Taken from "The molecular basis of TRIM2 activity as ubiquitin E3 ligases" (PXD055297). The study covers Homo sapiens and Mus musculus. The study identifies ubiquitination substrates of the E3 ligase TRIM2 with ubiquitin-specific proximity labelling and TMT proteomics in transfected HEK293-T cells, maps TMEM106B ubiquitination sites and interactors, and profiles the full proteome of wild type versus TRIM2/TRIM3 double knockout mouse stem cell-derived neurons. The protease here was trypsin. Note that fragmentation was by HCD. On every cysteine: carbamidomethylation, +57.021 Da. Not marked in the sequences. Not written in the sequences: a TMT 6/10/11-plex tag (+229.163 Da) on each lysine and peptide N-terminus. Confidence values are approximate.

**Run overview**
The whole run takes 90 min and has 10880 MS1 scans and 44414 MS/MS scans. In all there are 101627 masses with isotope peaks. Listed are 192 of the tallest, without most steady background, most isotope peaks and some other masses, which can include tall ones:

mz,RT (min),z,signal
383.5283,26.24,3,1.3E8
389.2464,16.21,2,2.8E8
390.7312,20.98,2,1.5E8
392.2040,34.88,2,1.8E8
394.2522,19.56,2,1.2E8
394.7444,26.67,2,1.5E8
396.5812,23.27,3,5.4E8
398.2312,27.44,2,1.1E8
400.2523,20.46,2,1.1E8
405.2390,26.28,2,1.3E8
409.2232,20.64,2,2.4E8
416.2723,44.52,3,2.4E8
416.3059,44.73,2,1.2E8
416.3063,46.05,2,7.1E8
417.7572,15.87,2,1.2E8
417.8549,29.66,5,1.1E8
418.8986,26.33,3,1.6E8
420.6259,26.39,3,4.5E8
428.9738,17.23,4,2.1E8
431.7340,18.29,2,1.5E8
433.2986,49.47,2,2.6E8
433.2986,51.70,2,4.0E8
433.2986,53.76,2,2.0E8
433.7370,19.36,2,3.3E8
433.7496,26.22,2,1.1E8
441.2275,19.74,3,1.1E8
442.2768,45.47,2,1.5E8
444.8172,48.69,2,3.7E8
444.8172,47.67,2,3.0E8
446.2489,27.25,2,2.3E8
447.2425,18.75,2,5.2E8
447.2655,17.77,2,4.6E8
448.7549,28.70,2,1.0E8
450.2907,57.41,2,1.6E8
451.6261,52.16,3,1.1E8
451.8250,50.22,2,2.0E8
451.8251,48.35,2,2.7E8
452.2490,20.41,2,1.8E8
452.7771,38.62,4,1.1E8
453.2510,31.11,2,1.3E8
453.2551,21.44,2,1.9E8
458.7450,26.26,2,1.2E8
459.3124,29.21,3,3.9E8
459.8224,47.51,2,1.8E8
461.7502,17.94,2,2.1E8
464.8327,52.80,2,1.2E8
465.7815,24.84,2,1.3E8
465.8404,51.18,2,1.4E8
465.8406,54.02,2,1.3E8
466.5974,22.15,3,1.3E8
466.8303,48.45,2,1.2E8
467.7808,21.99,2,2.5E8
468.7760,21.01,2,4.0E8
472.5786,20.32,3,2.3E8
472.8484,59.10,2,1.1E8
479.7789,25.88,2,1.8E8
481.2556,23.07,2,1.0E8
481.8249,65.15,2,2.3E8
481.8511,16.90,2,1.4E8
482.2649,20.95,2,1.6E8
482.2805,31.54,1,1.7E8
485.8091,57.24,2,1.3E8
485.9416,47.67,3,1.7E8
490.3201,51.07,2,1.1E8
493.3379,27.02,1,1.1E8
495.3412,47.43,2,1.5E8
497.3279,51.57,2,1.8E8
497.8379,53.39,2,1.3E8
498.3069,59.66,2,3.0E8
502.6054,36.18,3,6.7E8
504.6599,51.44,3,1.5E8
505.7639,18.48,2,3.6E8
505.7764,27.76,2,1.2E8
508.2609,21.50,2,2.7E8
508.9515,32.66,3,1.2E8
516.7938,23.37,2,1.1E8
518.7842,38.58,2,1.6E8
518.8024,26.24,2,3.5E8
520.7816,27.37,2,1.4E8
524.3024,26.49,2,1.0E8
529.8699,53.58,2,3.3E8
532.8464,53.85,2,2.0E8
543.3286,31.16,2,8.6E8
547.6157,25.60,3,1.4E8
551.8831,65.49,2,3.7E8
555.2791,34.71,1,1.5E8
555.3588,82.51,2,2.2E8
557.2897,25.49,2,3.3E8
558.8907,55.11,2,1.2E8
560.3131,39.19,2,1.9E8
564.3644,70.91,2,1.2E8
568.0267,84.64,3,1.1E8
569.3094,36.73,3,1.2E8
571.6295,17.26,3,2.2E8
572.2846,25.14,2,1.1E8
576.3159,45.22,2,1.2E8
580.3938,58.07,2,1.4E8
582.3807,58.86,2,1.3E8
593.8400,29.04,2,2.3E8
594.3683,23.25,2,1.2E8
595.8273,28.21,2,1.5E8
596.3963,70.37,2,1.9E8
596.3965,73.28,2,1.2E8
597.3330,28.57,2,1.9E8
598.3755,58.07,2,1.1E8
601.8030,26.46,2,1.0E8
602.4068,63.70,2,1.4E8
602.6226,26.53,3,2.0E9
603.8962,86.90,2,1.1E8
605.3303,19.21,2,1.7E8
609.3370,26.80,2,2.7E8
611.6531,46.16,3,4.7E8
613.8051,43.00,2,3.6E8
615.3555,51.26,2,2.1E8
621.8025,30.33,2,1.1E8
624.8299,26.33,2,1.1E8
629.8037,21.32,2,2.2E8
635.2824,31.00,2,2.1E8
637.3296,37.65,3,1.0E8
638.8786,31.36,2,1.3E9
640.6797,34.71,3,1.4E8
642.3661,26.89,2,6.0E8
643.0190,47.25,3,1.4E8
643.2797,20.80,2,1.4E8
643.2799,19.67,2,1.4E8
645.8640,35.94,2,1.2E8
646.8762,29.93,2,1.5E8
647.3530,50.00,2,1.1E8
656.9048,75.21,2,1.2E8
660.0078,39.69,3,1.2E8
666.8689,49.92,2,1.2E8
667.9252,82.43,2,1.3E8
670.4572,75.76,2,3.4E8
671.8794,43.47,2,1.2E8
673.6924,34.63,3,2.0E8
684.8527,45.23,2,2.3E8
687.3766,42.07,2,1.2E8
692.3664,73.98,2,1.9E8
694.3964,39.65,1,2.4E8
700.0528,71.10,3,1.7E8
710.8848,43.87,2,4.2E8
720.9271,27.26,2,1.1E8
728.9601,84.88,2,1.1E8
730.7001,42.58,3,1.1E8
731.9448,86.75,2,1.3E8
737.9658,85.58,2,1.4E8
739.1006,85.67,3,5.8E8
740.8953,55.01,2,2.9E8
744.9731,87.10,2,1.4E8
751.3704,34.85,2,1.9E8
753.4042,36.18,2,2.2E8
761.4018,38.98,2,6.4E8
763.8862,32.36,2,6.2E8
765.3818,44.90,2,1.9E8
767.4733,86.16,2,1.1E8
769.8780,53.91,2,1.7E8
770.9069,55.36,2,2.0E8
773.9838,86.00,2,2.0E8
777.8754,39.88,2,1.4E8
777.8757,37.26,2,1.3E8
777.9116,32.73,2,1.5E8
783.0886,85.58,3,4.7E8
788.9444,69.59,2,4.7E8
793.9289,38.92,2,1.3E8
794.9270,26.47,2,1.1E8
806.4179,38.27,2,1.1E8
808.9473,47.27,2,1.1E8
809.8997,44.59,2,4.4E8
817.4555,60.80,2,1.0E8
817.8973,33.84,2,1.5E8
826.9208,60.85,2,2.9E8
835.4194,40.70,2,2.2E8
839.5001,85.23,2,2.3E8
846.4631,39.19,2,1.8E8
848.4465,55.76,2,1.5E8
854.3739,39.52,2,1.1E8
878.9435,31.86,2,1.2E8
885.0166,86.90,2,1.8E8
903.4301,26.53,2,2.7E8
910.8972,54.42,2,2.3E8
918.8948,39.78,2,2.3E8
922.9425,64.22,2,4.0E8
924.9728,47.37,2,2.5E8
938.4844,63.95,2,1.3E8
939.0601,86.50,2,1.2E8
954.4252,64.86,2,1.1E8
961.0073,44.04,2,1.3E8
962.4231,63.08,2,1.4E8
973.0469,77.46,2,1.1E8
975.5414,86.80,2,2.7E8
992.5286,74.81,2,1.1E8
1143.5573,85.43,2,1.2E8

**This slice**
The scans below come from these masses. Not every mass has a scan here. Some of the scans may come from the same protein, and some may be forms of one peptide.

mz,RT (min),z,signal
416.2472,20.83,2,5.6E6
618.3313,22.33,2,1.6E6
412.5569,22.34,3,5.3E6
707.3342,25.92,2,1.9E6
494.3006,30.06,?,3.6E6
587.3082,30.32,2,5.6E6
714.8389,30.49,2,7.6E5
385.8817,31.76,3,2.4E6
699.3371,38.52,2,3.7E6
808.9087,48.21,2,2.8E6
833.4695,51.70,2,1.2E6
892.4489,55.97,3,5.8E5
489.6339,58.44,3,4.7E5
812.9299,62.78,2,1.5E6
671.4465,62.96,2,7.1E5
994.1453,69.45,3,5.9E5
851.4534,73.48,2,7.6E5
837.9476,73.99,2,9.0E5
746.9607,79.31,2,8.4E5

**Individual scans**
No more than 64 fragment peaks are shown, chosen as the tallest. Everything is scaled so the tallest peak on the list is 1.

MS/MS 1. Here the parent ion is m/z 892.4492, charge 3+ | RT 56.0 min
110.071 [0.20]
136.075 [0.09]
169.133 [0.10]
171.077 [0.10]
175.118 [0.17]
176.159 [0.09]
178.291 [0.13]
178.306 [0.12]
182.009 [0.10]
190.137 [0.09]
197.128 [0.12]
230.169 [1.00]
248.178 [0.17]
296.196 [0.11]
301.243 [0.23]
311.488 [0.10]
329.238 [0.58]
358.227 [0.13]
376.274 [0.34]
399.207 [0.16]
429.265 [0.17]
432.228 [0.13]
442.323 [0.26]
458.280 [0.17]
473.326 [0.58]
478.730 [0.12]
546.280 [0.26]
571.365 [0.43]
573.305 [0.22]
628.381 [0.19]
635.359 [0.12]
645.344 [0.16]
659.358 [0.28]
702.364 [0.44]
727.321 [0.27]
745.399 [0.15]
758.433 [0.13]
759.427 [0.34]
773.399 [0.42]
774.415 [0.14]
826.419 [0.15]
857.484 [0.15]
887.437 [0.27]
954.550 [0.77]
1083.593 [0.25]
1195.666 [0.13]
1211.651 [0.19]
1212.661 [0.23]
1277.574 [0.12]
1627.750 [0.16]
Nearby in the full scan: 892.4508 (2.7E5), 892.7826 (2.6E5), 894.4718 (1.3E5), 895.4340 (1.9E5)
Identified fragments:
175.118,y_1
399.207,y_3
546.280,y_4
659.358,y_5
758.433,y_6
857.484,y_7
954.550,y_8
1083.593,y_9
1211.651,y_10
358.227,b_1
429.265,b_2
645.344,b_4
702.364,b_5
773.399,b_6
887.437,b_7
1277.574,b_11
745.399,a_6
296.196,int. PVV
110.071,imm. H
230.169,cleaved tag
1212.661,y_10+i
Candidate: QASEGANSTSDSVQEPVVLFHSR picked at isotope +1
How sure: 99%
Protein: Msx2-interacting protein (Spen, Q62504)

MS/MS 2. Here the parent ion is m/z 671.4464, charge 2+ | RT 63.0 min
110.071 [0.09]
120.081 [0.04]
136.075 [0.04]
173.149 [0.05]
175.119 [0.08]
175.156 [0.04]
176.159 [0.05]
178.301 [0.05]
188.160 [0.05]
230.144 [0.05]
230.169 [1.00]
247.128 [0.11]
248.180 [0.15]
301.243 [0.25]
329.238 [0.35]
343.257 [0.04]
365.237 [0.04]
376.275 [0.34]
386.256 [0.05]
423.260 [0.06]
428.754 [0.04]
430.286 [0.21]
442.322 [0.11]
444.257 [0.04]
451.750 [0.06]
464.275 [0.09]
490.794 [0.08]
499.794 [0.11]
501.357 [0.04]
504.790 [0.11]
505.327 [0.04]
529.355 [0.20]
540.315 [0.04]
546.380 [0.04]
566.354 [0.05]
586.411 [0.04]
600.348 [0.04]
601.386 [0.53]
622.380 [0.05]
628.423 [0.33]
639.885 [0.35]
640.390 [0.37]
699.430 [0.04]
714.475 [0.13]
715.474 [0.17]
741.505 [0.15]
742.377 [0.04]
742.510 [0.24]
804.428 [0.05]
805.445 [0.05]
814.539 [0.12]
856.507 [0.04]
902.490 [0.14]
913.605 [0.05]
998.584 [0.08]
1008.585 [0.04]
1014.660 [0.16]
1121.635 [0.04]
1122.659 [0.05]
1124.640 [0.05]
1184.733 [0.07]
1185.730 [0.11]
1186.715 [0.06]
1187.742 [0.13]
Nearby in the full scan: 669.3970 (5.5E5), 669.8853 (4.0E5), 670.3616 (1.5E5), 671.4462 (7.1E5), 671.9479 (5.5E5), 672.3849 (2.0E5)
Identified fragments:
376.275,y_1
601.386,y_3
714.475,y_4
329.238,b_1
430.286,b_2
529.355,b_3
628.423,b_4
741.505,b_5
301.243,a_1
501.357,a_3
230.169,cleaved tag
Candidate: VTVVLPQK
How sure: 95%
Protein: Reelin (Reln, Q60841)

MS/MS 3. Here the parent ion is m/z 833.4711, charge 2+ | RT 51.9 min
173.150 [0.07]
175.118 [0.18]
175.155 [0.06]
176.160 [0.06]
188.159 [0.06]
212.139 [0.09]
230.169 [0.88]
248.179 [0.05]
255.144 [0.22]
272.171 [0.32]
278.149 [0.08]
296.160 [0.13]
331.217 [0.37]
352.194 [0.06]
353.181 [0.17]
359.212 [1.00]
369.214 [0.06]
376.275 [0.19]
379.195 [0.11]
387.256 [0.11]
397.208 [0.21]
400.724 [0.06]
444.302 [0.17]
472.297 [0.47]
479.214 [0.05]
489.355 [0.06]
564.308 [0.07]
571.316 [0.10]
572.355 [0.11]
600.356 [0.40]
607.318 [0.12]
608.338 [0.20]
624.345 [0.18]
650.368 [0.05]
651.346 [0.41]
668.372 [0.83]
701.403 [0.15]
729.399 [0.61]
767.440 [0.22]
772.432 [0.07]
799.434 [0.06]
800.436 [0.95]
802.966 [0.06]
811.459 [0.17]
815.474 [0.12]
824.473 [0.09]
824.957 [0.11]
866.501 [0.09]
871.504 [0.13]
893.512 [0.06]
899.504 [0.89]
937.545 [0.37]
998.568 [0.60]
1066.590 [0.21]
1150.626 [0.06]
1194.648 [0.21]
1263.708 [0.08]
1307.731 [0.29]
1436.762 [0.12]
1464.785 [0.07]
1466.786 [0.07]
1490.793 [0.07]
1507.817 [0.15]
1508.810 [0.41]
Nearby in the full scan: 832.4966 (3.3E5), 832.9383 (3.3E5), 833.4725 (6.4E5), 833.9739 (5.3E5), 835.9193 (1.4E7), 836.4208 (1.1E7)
Identified fragments:
175.118,y_1
272.171,y_2
571.316,y_5
668.372,y_6
767.440,y_7
866.501,y_8
937.545,y_9
1066.590,y_10
1194.648,y_11
1307.731,y_12
359.212,b_1
472.297,b_2
600.356,b_3
729.399,b_4
800.436,b_5
899.504,b_6
998.568,b_7
255.144,y_2-NH3
650.368,y_6-H2O
651.346,y_6-NH3
331.217,a_1
444.302,a_2
572.355,a_3
701.403,a_4
871.504,a_6
824.473,prec-H2O(2+)
824.957,prec-NH3(2+)
278.149,int. PPT-H2O
296.160,int. PPT
397.208,int. PPTT
230.169,cleaved tag
Candidate: ELQEAVVPPTTPR
How sure: 99%
Protein: Msx2-interacting protein (Spen, Q62504)

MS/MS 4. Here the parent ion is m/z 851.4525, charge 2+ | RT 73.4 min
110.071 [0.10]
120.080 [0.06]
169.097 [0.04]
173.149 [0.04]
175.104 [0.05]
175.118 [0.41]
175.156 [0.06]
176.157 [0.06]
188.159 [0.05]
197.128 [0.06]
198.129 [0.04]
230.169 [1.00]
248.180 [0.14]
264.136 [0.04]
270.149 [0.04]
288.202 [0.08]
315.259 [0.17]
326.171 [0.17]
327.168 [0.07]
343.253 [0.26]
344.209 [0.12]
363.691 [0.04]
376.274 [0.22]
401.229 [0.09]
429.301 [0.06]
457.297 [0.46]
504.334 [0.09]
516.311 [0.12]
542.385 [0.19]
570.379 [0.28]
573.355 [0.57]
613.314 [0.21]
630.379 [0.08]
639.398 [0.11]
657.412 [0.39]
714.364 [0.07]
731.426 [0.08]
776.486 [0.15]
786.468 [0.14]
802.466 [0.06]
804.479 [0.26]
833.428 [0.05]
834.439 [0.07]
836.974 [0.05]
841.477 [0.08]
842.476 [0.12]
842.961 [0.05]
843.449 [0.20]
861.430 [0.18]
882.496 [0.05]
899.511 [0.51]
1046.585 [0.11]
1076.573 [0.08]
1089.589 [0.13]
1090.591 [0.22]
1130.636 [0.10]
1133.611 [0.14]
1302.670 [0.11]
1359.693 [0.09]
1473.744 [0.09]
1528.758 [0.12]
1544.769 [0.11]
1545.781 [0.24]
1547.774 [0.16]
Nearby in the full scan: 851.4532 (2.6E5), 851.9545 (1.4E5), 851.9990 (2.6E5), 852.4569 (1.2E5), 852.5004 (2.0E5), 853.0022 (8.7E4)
Identified fragments:
175.118,y_1
516.311,y_4
841.477,y_7
1089.589,y_9
344.209,b_1
401.229,b_2
613.314,b_4
714.364,b_5
861.430,b_6
833.428,a_6
120.080,imm. F
230.169,cleaved tag
Candidate: NGPDTFPVEVLER
How sure: 90%
Protein: a variant or close relative of Msx2-interacting protein (Spen, Q62504)

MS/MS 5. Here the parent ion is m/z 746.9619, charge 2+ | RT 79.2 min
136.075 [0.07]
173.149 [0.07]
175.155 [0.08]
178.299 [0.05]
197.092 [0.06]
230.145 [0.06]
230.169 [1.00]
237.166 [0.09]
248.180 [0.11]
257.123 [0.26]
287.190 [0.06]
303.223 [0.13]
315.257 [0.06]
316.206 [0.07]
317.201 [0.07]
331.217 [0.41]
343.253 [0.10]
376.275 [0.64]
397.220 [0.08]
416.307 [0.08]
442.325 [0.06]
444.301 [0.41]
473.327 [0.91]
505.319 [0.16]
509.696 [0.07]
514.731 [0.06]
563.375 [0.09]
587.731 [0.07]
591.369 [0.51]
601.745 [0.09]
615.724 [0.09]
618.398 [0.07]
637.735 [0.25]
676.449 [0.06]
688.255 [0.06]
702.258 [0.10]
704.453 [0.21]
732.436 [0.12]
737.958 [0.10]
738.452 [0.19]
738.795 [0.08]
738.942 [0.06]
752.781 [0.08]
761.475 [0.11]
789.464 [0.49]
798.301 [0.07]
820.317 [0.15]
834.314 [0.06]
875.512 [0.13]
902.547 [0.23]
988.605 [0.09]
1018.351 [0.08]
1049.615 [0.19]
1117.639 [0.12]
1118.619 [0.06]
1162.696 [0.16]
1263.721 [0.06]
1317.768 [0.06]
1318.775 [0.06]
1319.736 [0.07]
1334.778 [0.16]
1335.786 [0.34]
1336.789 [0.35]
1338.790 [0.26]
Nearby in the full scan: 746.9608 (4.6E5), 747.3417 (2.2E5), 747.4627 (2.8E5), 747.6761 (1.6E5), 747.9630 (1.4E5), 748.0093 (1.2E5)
Identified fragments:
376.275,y_1
505.319,y_2
618.398,y_3
732.436,y_4
789.464,y_5
902.547,y_6
1049.615,y_7
1162.696,y_8
331.217,b_1
444.301,b_2
591.369,b_3
704.453,b_4
761.475,b_5
875.512,b_6
988.605,b_7
1117.639,b_8
303.223,a_1
416.307,a_2
563.375,a_3
737.958,prec-H2O(2+)
738.452,prec-NH3(2+)
230.169,cleaved tag
Candidate: TLFIGNLEK
How sure: 99%
Protein: Msx2-interacting protein (Spen, Q62504)

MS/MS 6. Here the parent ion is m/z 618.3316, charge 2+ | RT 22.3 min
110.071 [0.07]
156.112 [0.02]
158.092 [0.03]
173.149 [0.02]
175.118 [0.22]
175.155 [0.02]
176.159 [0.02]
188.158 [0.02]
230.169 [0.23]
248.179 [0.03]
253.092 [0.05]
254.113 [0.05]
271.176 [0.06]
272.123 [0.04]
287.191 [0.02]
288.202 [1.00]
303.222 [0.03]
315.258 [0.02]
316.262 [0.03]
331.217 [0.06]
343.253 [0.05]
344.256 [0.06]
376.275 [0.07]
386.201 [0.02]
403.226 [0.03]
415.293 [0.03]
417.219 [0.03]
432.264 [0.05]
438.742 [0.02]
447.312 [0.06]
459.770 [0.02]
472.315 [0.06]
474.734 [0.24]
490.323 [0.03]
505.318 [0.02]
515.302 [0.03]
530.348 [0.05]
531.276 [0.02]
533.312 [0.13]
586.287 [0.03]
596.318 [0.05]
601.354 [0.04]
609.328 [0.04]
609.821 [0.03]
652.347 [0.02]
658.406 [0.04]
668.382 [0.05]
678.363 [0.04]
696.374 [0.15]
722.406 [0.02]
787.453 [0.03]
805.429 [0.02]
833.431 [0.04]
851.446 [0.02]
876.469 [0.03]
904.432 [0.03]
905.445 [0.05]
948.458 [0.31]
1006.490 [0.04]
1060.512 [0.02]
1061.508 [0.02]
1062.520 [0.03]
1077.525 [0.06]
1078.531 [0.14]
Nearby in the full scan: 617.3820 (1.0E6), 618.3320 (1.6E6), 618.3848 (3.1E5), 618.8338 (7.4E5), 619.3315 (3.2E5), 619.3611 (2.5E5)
Identified fragments:
175.118,y_1
288.202,y_2
403.226,y_3
905.445,y_7
331.217,b_1
432.264,b_2
533.312,b_3
696.374,b_4
833.431,b_5
417.219,b_5(2+)
948.458,b_6
474.734,b_6(2+)
531.276,b_7(2+)
158.092,y_1-NH3
271.176,y_2-NH3
386.201,y_3-NH3
515.302,b_3-H2O
678.363,b_4-H2O
303.222,a_1
505.318,a_3
668.382,a_4
609.328,prec-H2O(2+)
609.821,prec-NH3(2+)
253.092,int. HD
110.071,imm. H
230.169,cleaved tag
Candidate: TTTYHDLR
How sure: 99%
Protein: Msx2-interacting protein (Spen, Q62504)

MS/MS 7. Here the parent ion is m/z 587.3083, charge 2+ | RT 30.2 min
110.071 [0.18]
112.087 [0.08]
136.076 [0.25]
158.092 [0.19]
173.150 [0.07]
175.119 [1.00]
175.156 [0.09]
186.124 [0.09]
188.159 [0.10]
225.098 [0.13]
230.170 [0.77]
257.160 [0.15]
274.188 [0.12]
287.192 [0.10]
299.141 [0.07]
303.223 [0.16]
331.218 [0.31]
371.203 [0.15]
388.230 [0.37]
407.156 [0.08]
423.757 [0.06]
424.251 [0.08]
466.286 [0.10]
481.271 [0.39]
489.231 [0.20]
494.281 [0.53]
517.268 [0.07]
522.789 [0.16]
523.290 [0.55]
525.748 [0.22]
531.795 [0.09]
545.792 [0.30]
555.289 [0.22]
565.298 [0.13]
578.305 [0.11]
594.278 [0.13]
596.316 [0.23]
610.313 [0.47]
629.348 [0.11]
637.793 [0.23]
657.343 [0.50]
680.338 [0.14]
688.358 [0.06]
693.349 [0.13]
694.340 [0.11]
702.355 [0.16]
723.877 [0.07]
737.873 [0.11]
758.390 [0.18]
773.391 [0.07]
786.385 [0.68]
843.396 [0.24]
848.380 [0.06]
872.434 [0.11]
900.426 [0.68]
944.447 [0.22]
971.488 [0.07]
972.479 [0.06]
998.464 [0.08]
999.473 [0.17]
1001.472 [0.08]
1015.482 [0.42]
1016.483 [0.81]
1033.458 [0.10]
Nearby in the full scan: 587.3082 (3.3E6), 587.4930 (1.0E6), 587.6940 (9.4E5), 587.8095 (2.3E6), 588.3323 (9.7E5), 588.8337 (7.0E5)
Identified fragments:
175.119,y_1
274.188,y_2
388.230,y_3
517.268,y_4
680.338,y_5
843.396,y_6
331.218,b_1
494.281,b_2
657.343,b_3
786.385,b_4
900.426,b_5
158.092,y_1-NH3
257.160,y_2-NH3
371.203,y_3-NH3
303.223,a_1
466.286,a_2
629.348,a_3
758.390,a_4
872.434,a_5
578.305,prec-H2O(2+)
407.156,int. YEN
112.087,imm. R-NH3
136.076,imm. Y
230.170,cleaved tag
Candidate: TYYENVR
How sure: 99%
Protein: Msx2-interacting protein (Spen, Q62504)

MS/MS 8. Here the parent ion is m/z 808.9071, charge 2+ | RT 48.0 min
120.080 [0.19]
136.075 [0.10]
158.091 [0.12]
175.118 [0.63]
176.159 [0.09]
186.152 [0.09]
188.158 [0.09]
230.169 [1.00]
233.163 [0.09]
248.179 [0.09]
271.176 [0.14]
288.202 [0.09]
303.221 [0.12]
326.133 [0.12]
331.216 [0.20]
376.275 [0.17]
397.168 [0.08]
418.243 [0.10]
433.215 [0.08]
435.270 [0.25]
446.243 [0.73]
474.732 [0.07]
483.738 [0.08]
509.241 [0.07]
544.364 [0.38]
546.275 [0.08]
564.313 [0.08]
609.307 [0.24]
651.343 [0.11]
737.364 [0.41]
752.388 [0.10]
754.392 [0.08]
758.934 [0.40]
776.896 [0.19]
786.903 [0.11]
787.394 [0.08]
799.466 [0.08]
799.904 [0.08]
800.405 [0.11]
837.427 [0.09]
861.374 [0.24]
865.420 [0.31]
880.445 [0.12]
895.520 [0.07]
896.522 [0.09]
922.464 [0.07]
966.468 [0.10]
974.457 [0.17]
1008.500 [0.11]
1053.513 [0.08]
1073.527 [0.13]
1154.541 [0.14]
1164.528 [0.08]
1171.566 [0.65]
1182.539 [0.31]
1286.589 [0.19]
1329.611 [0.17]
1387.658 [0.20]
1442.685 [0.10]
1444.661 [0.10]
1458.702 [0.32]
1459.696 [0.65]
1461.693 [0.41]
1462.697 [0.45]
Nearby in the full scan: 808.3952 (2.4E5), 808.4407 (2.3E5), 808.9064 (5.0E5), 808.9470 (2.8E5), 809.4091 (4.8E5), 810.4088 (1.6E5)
Identified fragments:
175.118,y_1
288.202,y_2
435.270,y_3
564.313,y_4
651.343,y_5
752.388,y_6
880.445,y_7
1008.500,y_8
1171.566,y_9
1286.589,y_10
331.216,b_1
446.243,b_2
609.307,b_3
737.364,b_4
865.420,b_5
966.468,b_6
1182.539,b_8
1329.611,b_9
1442.685,b_10
158.091,y_1-NH3
271.176,y_2-NH3
1154.541,y_9-NH3
1164.528,b_8-H2O
303.221,a_1
418.243,a_2
837.427,a_5
799.904,prec-H2O(2+)
120.080,imm. F
136.075,imm. Y
230.169,cleaved tag
800.405,prec-H2O(2+)+i
Candidate: TDYQQTSEFIR
How sure: 99%
Protein: Cleavage and polyadenylation specificity factor subunit 3 (Cpsf3, Q9QXK7)

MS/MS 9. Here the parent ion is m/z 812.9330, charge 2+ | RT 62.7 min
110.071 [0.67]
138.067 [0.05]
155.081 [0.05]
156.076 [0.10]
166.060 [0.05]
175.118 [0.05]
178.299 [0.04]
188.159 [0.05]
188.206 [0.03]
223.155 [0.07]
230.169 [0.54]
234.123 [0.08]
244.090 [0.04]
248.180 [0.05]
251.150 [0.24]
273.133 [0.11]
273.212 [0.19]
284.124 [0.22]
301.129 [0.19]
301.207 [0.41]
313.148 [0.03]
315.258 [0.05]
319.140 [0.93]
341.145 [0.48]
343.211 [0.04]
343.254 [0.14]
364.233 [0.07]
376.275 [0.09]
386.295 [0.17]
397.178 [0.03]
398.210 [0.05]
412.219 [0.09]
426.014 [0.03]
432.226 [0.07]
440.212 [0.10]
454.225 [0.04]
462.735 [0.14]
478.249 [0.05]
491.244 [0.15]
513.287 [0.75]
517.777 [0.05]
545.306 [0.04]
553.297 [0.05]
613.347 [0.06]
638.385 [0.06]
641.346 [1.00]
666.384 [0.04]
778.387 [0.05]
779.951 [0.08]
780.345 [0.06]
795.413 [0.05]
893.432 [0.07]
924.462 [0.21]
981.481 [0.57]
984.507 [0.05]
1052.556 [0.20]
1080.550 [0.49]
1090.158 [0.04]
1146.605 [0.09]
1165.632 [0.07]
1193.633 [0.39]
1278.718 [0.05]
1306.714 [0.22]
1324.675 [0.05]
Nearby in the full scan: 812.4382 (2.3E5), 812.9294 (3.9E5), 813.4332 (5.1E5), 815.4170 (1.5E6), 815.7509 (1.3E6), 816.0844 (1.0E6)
Identified fragments:
319.140,y_2
432.226,y_3
545.306,y_4
984.507,y_9
301.207,b_1
513.287,b_3
641.346,b_4
795.413,b_6
924.462,b_7
981.481,b_8
1080.550,b_9
1193.633,b_10
1306.714,b_11
301.129,y_2-H2O
778.387,b_6-NH3
273.212,a_1
613.347,a_4
1052.556,a_9
1165.632,a_10
1278.718,a_11
155.081,int. PG
223.155,int. LH-CO
244.090,int. DQ
251.150,int. LH
284.124,int. PGE
341.145,int. PDQ
364.233,int. LLH
440.212,int. PGEGV
553.297,int. PGEGVL
110.071,imm. H
230.169,cleaved tag
Candidate: APDQPGEGVLLHY
How sure: 99%
Protein: Reelin (Reln, Q60841)

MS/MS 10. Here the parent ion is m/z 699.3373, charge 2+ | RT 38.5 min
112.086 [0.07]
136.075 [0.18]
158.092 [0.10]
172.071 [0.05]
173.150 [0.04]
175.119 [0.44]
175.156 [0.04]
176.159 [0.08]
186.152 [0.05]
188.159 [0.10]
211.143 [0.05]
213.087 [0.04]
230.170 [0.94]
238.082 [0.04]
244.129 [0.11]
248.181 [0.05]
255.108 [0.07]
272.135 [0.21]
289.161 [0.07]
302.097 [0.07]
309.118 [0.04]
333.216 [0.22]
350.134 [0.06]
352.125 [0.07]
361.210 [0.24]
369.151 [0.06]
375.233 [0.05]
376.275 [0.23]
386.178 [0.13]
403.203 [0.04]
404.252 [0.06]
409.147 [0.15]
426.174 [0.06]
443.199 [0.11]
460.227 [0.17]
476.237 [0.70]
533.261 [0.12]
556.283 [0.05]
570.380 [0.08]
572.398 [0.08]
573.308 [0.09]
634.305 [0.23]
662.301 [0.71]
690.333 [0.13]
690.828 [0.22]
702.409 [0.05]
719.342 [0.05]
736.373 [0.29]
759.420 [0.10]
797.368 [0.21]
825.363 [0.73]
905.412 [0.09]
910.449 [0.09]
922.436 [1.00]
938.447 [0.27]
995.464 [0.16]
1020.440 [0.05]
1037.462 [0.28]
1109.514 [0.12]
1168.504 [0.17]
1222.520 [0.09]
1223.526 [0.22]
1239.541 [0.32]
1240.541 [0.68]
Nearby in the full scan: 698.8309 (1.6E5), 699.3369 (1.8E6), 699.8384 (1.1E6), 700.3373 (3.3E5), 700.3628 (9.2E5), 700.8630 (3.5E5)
Identified fragments:
175.119,y_1
289.161,y_2
403.203,y_3
460.227,y_4
573.308,y_5
736.373,y_6
922.436,y_8
1037.462,y_9
361.210,b_1
476.237,b_2
533.261,b_3
662.301,b_4
825.363,b_5
938.447,b_6
995.464,b_7
1109.514,b_8
158.092,y_1-NH3
272.135,y_2-NH3
386.178,y_3-NH3
443.199,y_4-NH3
556.283,y_5-NH3
719.342,y_6-NH3
905.412,y_8-NH3
1020.440,y_9-NH3
333.216,a_1
634.305,a_4
797.368,a_5
910.449,a_6
690.333,prec-H2O(2+)
690.828,prec-NH3(2+)
172.071,int. GN
302.097,int. DGE
350.134,int. GEY
112.086,imm. R-NH3
136.075,imm. Y
230.170,cleaved tag
Candidate: MDGEYLGNNR
How sure: 99%
Protein: Msx2-interacting protein (Spen, Q62504)

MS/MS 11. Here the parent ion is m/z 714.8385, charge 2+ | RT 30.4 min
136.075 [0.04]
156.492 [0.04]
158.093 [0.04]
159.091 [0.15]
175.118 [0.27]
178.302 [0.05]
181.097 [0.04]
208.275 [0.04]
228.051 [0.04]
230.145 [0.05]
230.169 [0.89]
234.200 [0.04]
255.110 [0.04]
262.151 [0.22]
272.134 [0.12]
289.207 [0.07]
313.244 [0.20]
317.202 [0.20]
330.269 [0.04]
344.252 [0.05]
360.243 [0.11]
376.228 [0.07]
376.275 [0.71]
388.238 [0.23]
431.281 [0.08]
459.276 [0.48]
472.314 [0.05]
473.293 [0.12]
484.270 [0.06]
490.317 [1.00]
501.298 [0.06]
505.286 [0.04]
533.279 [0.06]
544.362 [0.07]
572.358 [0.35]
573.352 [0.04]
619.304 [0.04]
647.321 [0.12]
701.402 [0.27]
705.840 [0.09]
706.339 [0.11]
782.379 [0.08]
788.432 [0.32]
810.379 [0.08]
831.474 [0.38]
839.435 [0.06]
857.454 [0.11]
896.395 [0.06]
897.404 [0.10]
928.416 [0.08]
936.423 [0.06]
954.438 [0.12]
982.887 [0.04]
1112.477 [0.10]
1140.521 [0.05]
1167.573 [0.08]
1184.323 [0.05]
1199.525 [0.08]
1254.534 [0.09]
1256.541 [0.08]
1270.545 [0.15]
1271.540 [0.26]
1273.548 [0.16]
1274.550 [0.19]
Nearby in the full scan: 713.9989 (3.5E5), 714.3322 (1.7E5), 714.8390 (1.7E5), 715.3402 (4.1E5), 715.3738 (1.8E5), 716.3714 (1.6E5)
Identified fragments:
175.118,y_1
619.304,y_5
896.395,y_7
1112.477,y_9
317.202,b_1
533.279,b_3
647.321,b_4
810.379,b_5
897.404,b_6
954.438,b_7
1140.521,b_8
1254.534,b_9
158.093,y_1-NH3
272.134,y_2-NH3
936.423,b_7-H2O
289.207,a_1
505.286,a_3
705.840,prec-H2O(2+)
706.339,prec-NH3(2+)
136.075,imm. Y
159.091,imm. W
230.169,cleaved tag
Candidate: SSENYSGWNR
How sure: 99%
Protein: Reelin (Reln, Q60841)

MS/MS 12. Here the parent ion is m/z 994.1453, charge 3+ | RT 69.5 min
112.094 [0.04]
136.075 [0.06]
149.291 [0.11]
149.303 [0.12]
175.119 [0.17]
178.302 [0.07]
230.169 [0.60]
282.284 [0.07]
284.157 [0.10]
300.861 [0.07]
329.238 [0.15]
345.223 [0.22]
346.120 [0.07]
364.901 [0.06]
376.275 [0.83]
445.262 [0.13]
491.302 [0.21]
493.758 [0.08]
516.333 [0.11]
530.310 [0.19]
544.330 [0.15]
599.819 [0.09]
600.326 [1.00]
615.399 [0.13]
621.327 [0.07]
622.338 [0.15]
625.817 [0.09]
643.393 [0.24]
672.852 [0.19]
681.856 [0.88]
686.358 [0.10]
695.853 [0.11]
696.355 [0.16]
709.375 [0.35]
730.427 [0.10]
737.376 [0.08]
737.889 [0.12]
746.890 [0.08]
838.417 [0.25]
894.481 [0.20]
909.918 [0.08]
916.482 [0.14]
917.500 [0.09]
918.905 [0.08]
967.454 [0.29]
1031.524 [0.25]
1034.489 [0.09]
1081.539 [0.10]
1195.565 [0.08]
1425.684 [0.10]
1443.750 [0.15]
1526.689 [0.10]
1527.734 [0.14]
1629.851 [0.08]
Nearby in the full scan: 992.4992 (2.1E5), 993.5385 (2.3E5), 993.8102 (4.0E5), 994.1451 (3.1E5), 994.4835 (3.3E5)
Identified fragments:
376.275,y_1
491.302,y_2
622.338,y_3
709.375,y_4
838.417,y_5
967.454,y_6
1195.565,y_8
1425.684,y_10
1526.689,y_11
329.238,b_1
530.310,b_3
643.393,b_4
730.427,b_5
916.482,b_7
1031.524,b_8
615.399,a_4
346.120,int. ETD
136.075,imm. Y
230.169,cleaved tag
Candidate: VSNISADDM[+15.9949]LYTETDLEESMDK
How sure: 90%
Protein: Cleavage and polyadenylation specificity factor subunit 3 (Cpsf3, Q9QXK7)

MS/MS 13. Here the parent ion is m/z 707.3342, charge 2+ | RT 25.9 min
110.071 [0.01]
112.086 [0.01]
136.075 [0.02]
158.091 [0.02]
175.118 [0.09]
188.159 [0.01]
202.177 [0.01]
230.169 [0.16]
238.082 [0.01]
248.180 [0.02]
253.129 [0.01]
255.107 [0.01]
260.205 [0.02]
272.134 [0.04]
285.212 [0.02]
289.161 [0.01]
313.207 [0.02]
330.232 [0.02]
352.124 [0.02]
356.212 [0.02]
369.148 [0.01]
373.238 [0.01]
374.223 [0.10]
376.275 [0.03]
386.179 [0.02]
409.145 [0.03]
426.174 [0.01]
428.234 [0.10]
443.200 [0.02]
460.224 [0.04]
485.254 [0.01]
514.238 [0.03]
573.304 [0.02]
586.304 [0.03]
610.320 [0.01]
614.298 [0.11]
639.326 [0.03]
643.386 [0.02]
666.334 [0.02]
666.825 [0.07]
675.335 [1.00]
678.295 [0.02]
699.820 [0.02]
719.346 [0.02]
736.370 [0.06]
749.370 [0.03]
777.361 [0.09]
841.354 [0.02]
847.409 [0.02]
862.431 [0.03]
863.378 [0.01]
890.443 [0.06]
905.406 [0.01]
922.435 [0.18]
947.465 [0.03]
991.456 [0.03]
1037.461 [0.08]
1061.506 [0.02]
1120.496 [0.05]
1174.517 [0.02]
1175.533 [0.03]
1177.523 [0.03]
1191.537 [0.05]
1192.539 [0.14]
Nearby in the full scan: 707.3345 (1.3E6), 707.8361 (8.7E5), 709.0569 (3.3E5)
Compared with scan 10, the neutral mass is about 15.99 Da heavier. Shared peaks include that scan's y_1, y_2, y_4, y_5, y_6, y_8 and y_9. Moved by the same mass: that scan's b_4 to 678.295, b_5 to 841.354.
Identified fragments:
175.118,y_1
289.161,y_2
460.224,y_4
573.304,y_5
736.370,y_6
922.435,y_8
1037.461,y_9
678.295,b_4
841.354,b_5
158.091,y_1-NH3
272.134,y_2-NH3
386.179,y_3-NH3
443.200,y_4-NH3
719.346,y_6-NH3
847.409,y_7-H2O
905.406,y_8-NH3
428.234,b_2-CH4SO
485.254,b_3-CH4SO
614.298,b_4-CH4SO
777.361,b_5-CH4SO
890.443,b_6-CH4SO
947.465,b_7-CH4SO
1061.506,b_8-CH4SO
675.335,prec-CH4SO(2+)
112.086,imm. R-NH3
136.075,imm. Y
230.169,cleaved tag
Candidate: M[+15.9949]DGEYLGNNR
How sure: 99%
Protein: Msx2-interacting protein (Spen, Q62504)

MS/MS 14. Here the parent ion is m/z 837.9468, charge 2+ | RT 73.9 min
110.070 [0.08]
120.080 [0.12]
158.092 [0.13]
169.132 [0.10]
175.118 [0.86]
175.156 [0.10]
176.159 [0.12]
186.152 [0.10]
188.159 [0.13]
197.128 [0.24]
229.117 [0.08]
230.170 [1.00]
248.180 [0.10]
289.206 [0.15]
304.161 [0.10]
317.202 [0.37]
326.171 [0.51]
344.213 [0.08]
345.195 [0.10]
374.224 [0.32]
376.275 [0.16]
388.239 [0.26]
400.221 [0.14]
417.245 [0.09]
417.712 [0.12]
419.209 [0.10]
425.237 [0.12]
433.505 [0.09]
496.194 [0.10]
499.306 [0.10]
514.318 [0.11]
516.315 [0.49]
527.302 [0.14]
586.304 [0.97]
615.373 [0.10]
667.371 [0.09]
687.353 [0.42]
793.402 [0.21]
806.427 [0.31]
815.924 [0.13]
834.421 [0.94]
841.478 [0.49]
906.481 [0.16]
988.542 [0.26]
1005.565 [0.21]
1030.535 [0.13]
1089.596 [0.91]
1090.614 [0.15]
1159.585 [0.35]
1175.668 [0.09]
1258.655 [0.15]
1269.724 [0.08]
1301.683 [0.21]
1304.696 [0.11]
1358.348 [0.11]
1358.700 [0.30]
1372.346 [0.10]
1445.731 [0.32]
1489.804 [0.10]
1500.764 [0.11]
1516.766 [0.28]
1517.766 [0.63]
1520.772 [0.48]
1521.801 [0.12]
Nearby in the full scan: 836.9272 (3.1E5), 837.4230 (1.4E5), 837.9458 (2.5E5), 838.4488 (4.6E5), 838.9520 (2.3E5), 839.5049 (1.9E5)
Identified fragments:
175.118,y_1
304.161,y_2
417.245,y_3
516.315,y_4
841.478,y_7
988.542,y_8
1089.596,y_9
1301.683,y_11
1358.700,y_12
317.202,b_1
374.224,b_2
586.304,b_4
687.353,b_5
834.421,b_6
1030.535,b_8
1159.585,b_9
1258.655,b_10
158.092,y_1-NH3
400.221,y_3-NH3
289.206,a_1
806.427,a_6
169.132,int. PV-CO
197.128,int. PV
229.117,int. VE
326.171,int. PVE
425.237,int. PVEV
667.371,int. PVEVLE
120.080,imm. F
230.170,cleaved tag
Candidate: SGPDTFPVEVLER
How sure: 99%
Protein: Msx2-interacting protein (Spen, Q62504)

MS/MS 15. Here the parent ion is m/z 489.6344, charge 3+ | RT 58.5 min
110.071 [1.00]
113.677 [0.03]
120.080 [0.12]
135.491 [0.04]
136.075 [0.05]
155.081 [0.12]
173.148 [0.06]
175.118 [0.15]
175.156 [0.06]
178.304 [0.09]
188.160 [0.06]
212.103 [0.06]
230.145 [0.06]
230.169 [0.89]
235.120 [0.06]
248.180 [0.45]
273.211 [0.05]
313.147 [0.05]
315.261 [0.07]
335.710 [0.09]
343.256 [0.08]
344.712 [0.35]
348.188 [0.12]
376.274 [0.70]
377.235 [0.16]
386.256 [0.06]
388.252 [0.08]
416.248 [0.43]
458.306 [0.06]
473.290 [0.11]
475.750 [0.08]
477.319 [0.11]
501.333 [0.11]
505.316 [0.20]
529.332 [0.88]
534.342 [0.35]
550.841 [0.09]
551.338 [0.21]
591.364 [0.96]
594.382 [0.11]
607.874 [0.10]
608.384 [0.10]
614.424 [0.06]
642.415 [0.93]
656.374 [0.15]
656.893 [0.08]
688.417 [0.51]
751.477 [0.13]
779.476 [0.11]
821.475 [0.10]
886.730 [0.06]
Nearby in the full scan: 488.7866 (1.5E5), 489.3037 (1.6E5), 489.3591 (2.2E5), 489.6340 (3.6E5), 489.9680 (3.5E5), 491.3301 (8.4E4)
Identified fragments:
376.274,y_1
477.319,y_2
534.342,y_3
591.364,y_4
688.417,y_5
344.712,y_5(2+)
416.248,b_1
529.332,b_2
642.415,b_3
779.476,b_4
335.710,y_5-H2O(2+)
388.252,a_1
501.333,a_2
614.424,a_3
751.477,a_4
155.081,int. PG
212.103,int. PGG
235.120,int. HP
313.147,int. PGGT
110.071,imm. H
230.169,cleaved tag
Candidate: WLLHPGGTK
How sure: 99%
Protein: Reelin (Reln, Q60841)

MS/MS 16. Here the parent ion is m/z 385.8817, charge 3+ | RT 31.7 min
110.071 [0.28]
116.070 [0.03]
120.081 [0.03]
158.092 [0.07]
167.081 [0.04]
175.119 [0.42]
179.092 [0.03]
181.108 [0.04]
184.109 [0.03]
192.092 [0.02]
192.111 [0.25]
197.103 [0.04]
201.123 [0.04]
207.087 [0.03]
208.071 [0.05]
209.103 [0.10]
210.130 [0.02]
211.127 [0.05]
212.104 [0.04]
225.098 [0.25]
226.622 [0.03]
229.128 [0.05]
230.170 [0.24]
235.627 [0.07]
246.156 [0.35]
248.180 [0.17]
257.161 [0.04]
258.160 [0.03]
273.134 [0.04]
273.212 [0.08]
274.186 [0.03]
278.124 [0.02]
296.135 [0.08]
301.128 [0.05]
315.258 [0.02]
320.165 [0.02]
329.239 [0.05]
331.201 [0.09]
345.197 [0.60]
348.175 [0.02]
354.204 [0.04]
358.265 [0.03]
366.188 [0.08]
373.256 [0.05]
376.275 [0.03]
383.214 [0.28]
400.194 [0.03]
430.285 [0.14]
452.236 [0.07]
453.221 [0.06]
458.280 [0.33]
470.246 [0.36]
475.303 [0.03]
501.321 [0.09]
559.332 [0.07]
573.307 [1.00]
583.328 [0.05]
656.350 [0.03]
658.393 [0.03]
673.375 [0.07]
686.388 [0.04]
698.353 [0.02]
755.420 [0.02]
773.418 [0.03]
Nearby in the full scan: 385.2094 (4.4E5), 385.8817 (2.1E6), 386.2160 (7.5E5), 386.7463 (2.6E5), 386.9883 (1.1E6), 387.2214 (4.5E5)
Identified fragments:
175.119,y_1
246.156,y_2
383.214,y_3
192.111,y_3(2+)
470.246,y_4
235.627,y_4(2+)
583.328,y_5
698.353,y_6
345.197,b_1
458.280,b_2
573.307,b_3
686.388,b_4
773.418,b_5
158.092,y_1-NH3
229.128,y_2-NH3
366.188,y_3-NH3
452.236,y_4-H2O
453.221,y_4-NH3
226.622,y_4-H2O(2+)
430.285,a_2
658.393,a_4
181.108,int. HA-CO
197.103,int. SH-CO
201.123,int. LS
207.087,int. SH-H2O
209.103,int. HA
225.098,int. SH
278.124,int. SHA-H2O
296.135,int. SHA
110.071,imm. H
230.170,cleaved tag
Candidate: DLDLSHAR
How sure: 99%
Protein: Reelin (Reln, Q60841)

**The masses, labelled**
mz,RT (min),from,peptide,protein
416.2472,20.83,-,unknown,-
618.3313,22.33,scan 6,TTTYHDLR,Spen
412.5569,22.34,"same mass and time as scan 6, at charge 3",TTTYHDLR,Spen
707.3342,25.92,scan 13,M[+15.9949]DGEYLGNNR,Spen
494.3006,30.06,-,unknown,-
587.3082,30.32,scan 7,TYYENVR,Spen
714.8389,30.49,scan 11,SSENYSGWNR,Reln
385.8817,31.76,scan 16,DLDLSHAR,Reln
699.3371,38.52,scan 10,MDGEYLGNNR,Spen
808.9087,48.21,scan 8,TDYQQTSEFIR,Cpsf3
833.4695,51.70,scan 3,ELQEAVVPPTTPR,Spen
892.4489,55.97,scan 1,QASEGANSTSDSVQEPVVLFHSR picked at isotope +1,Spen
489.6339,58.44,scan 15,WLLHPGGTK,Reln
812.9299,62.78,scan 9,APDQPGEGVLLHY,Reln
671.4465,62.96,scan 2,VTVVLPQK,Reln
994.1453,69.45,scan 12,VSNISADDM[+15.9949]LYTETDLEESMDK,Cpsf3
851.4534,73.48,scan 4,NGPDTFPVEVLER,a variant or close relative of Spen
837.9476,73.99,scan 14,SGPDTFPVEVLER,Spen
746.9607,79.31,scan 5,TLFIGNLEK,Spen

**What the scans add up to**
- Scans 1, 3, 4, 5, 6, 7, 10, 13 and 14: 8 peptides of Msx2-interacting protein (Spen, Q62504) or of its close relatives.
- Scans 2, 9, 11, 15 and 16: 5 peptides of Reelin (Reln, Q60841). These scans cover residues 626-635, 788-800, 995-1002, 2218-2225 and 2336-2344 of its 3461 residues.
- Scans 8 and 12: 2 peptides of Cleavage and polyadenylation specificity factor subunit 3 (Cpsf3, Q9QXK7). These scans cover residues 113-134 and 397-407 of its 684 residues.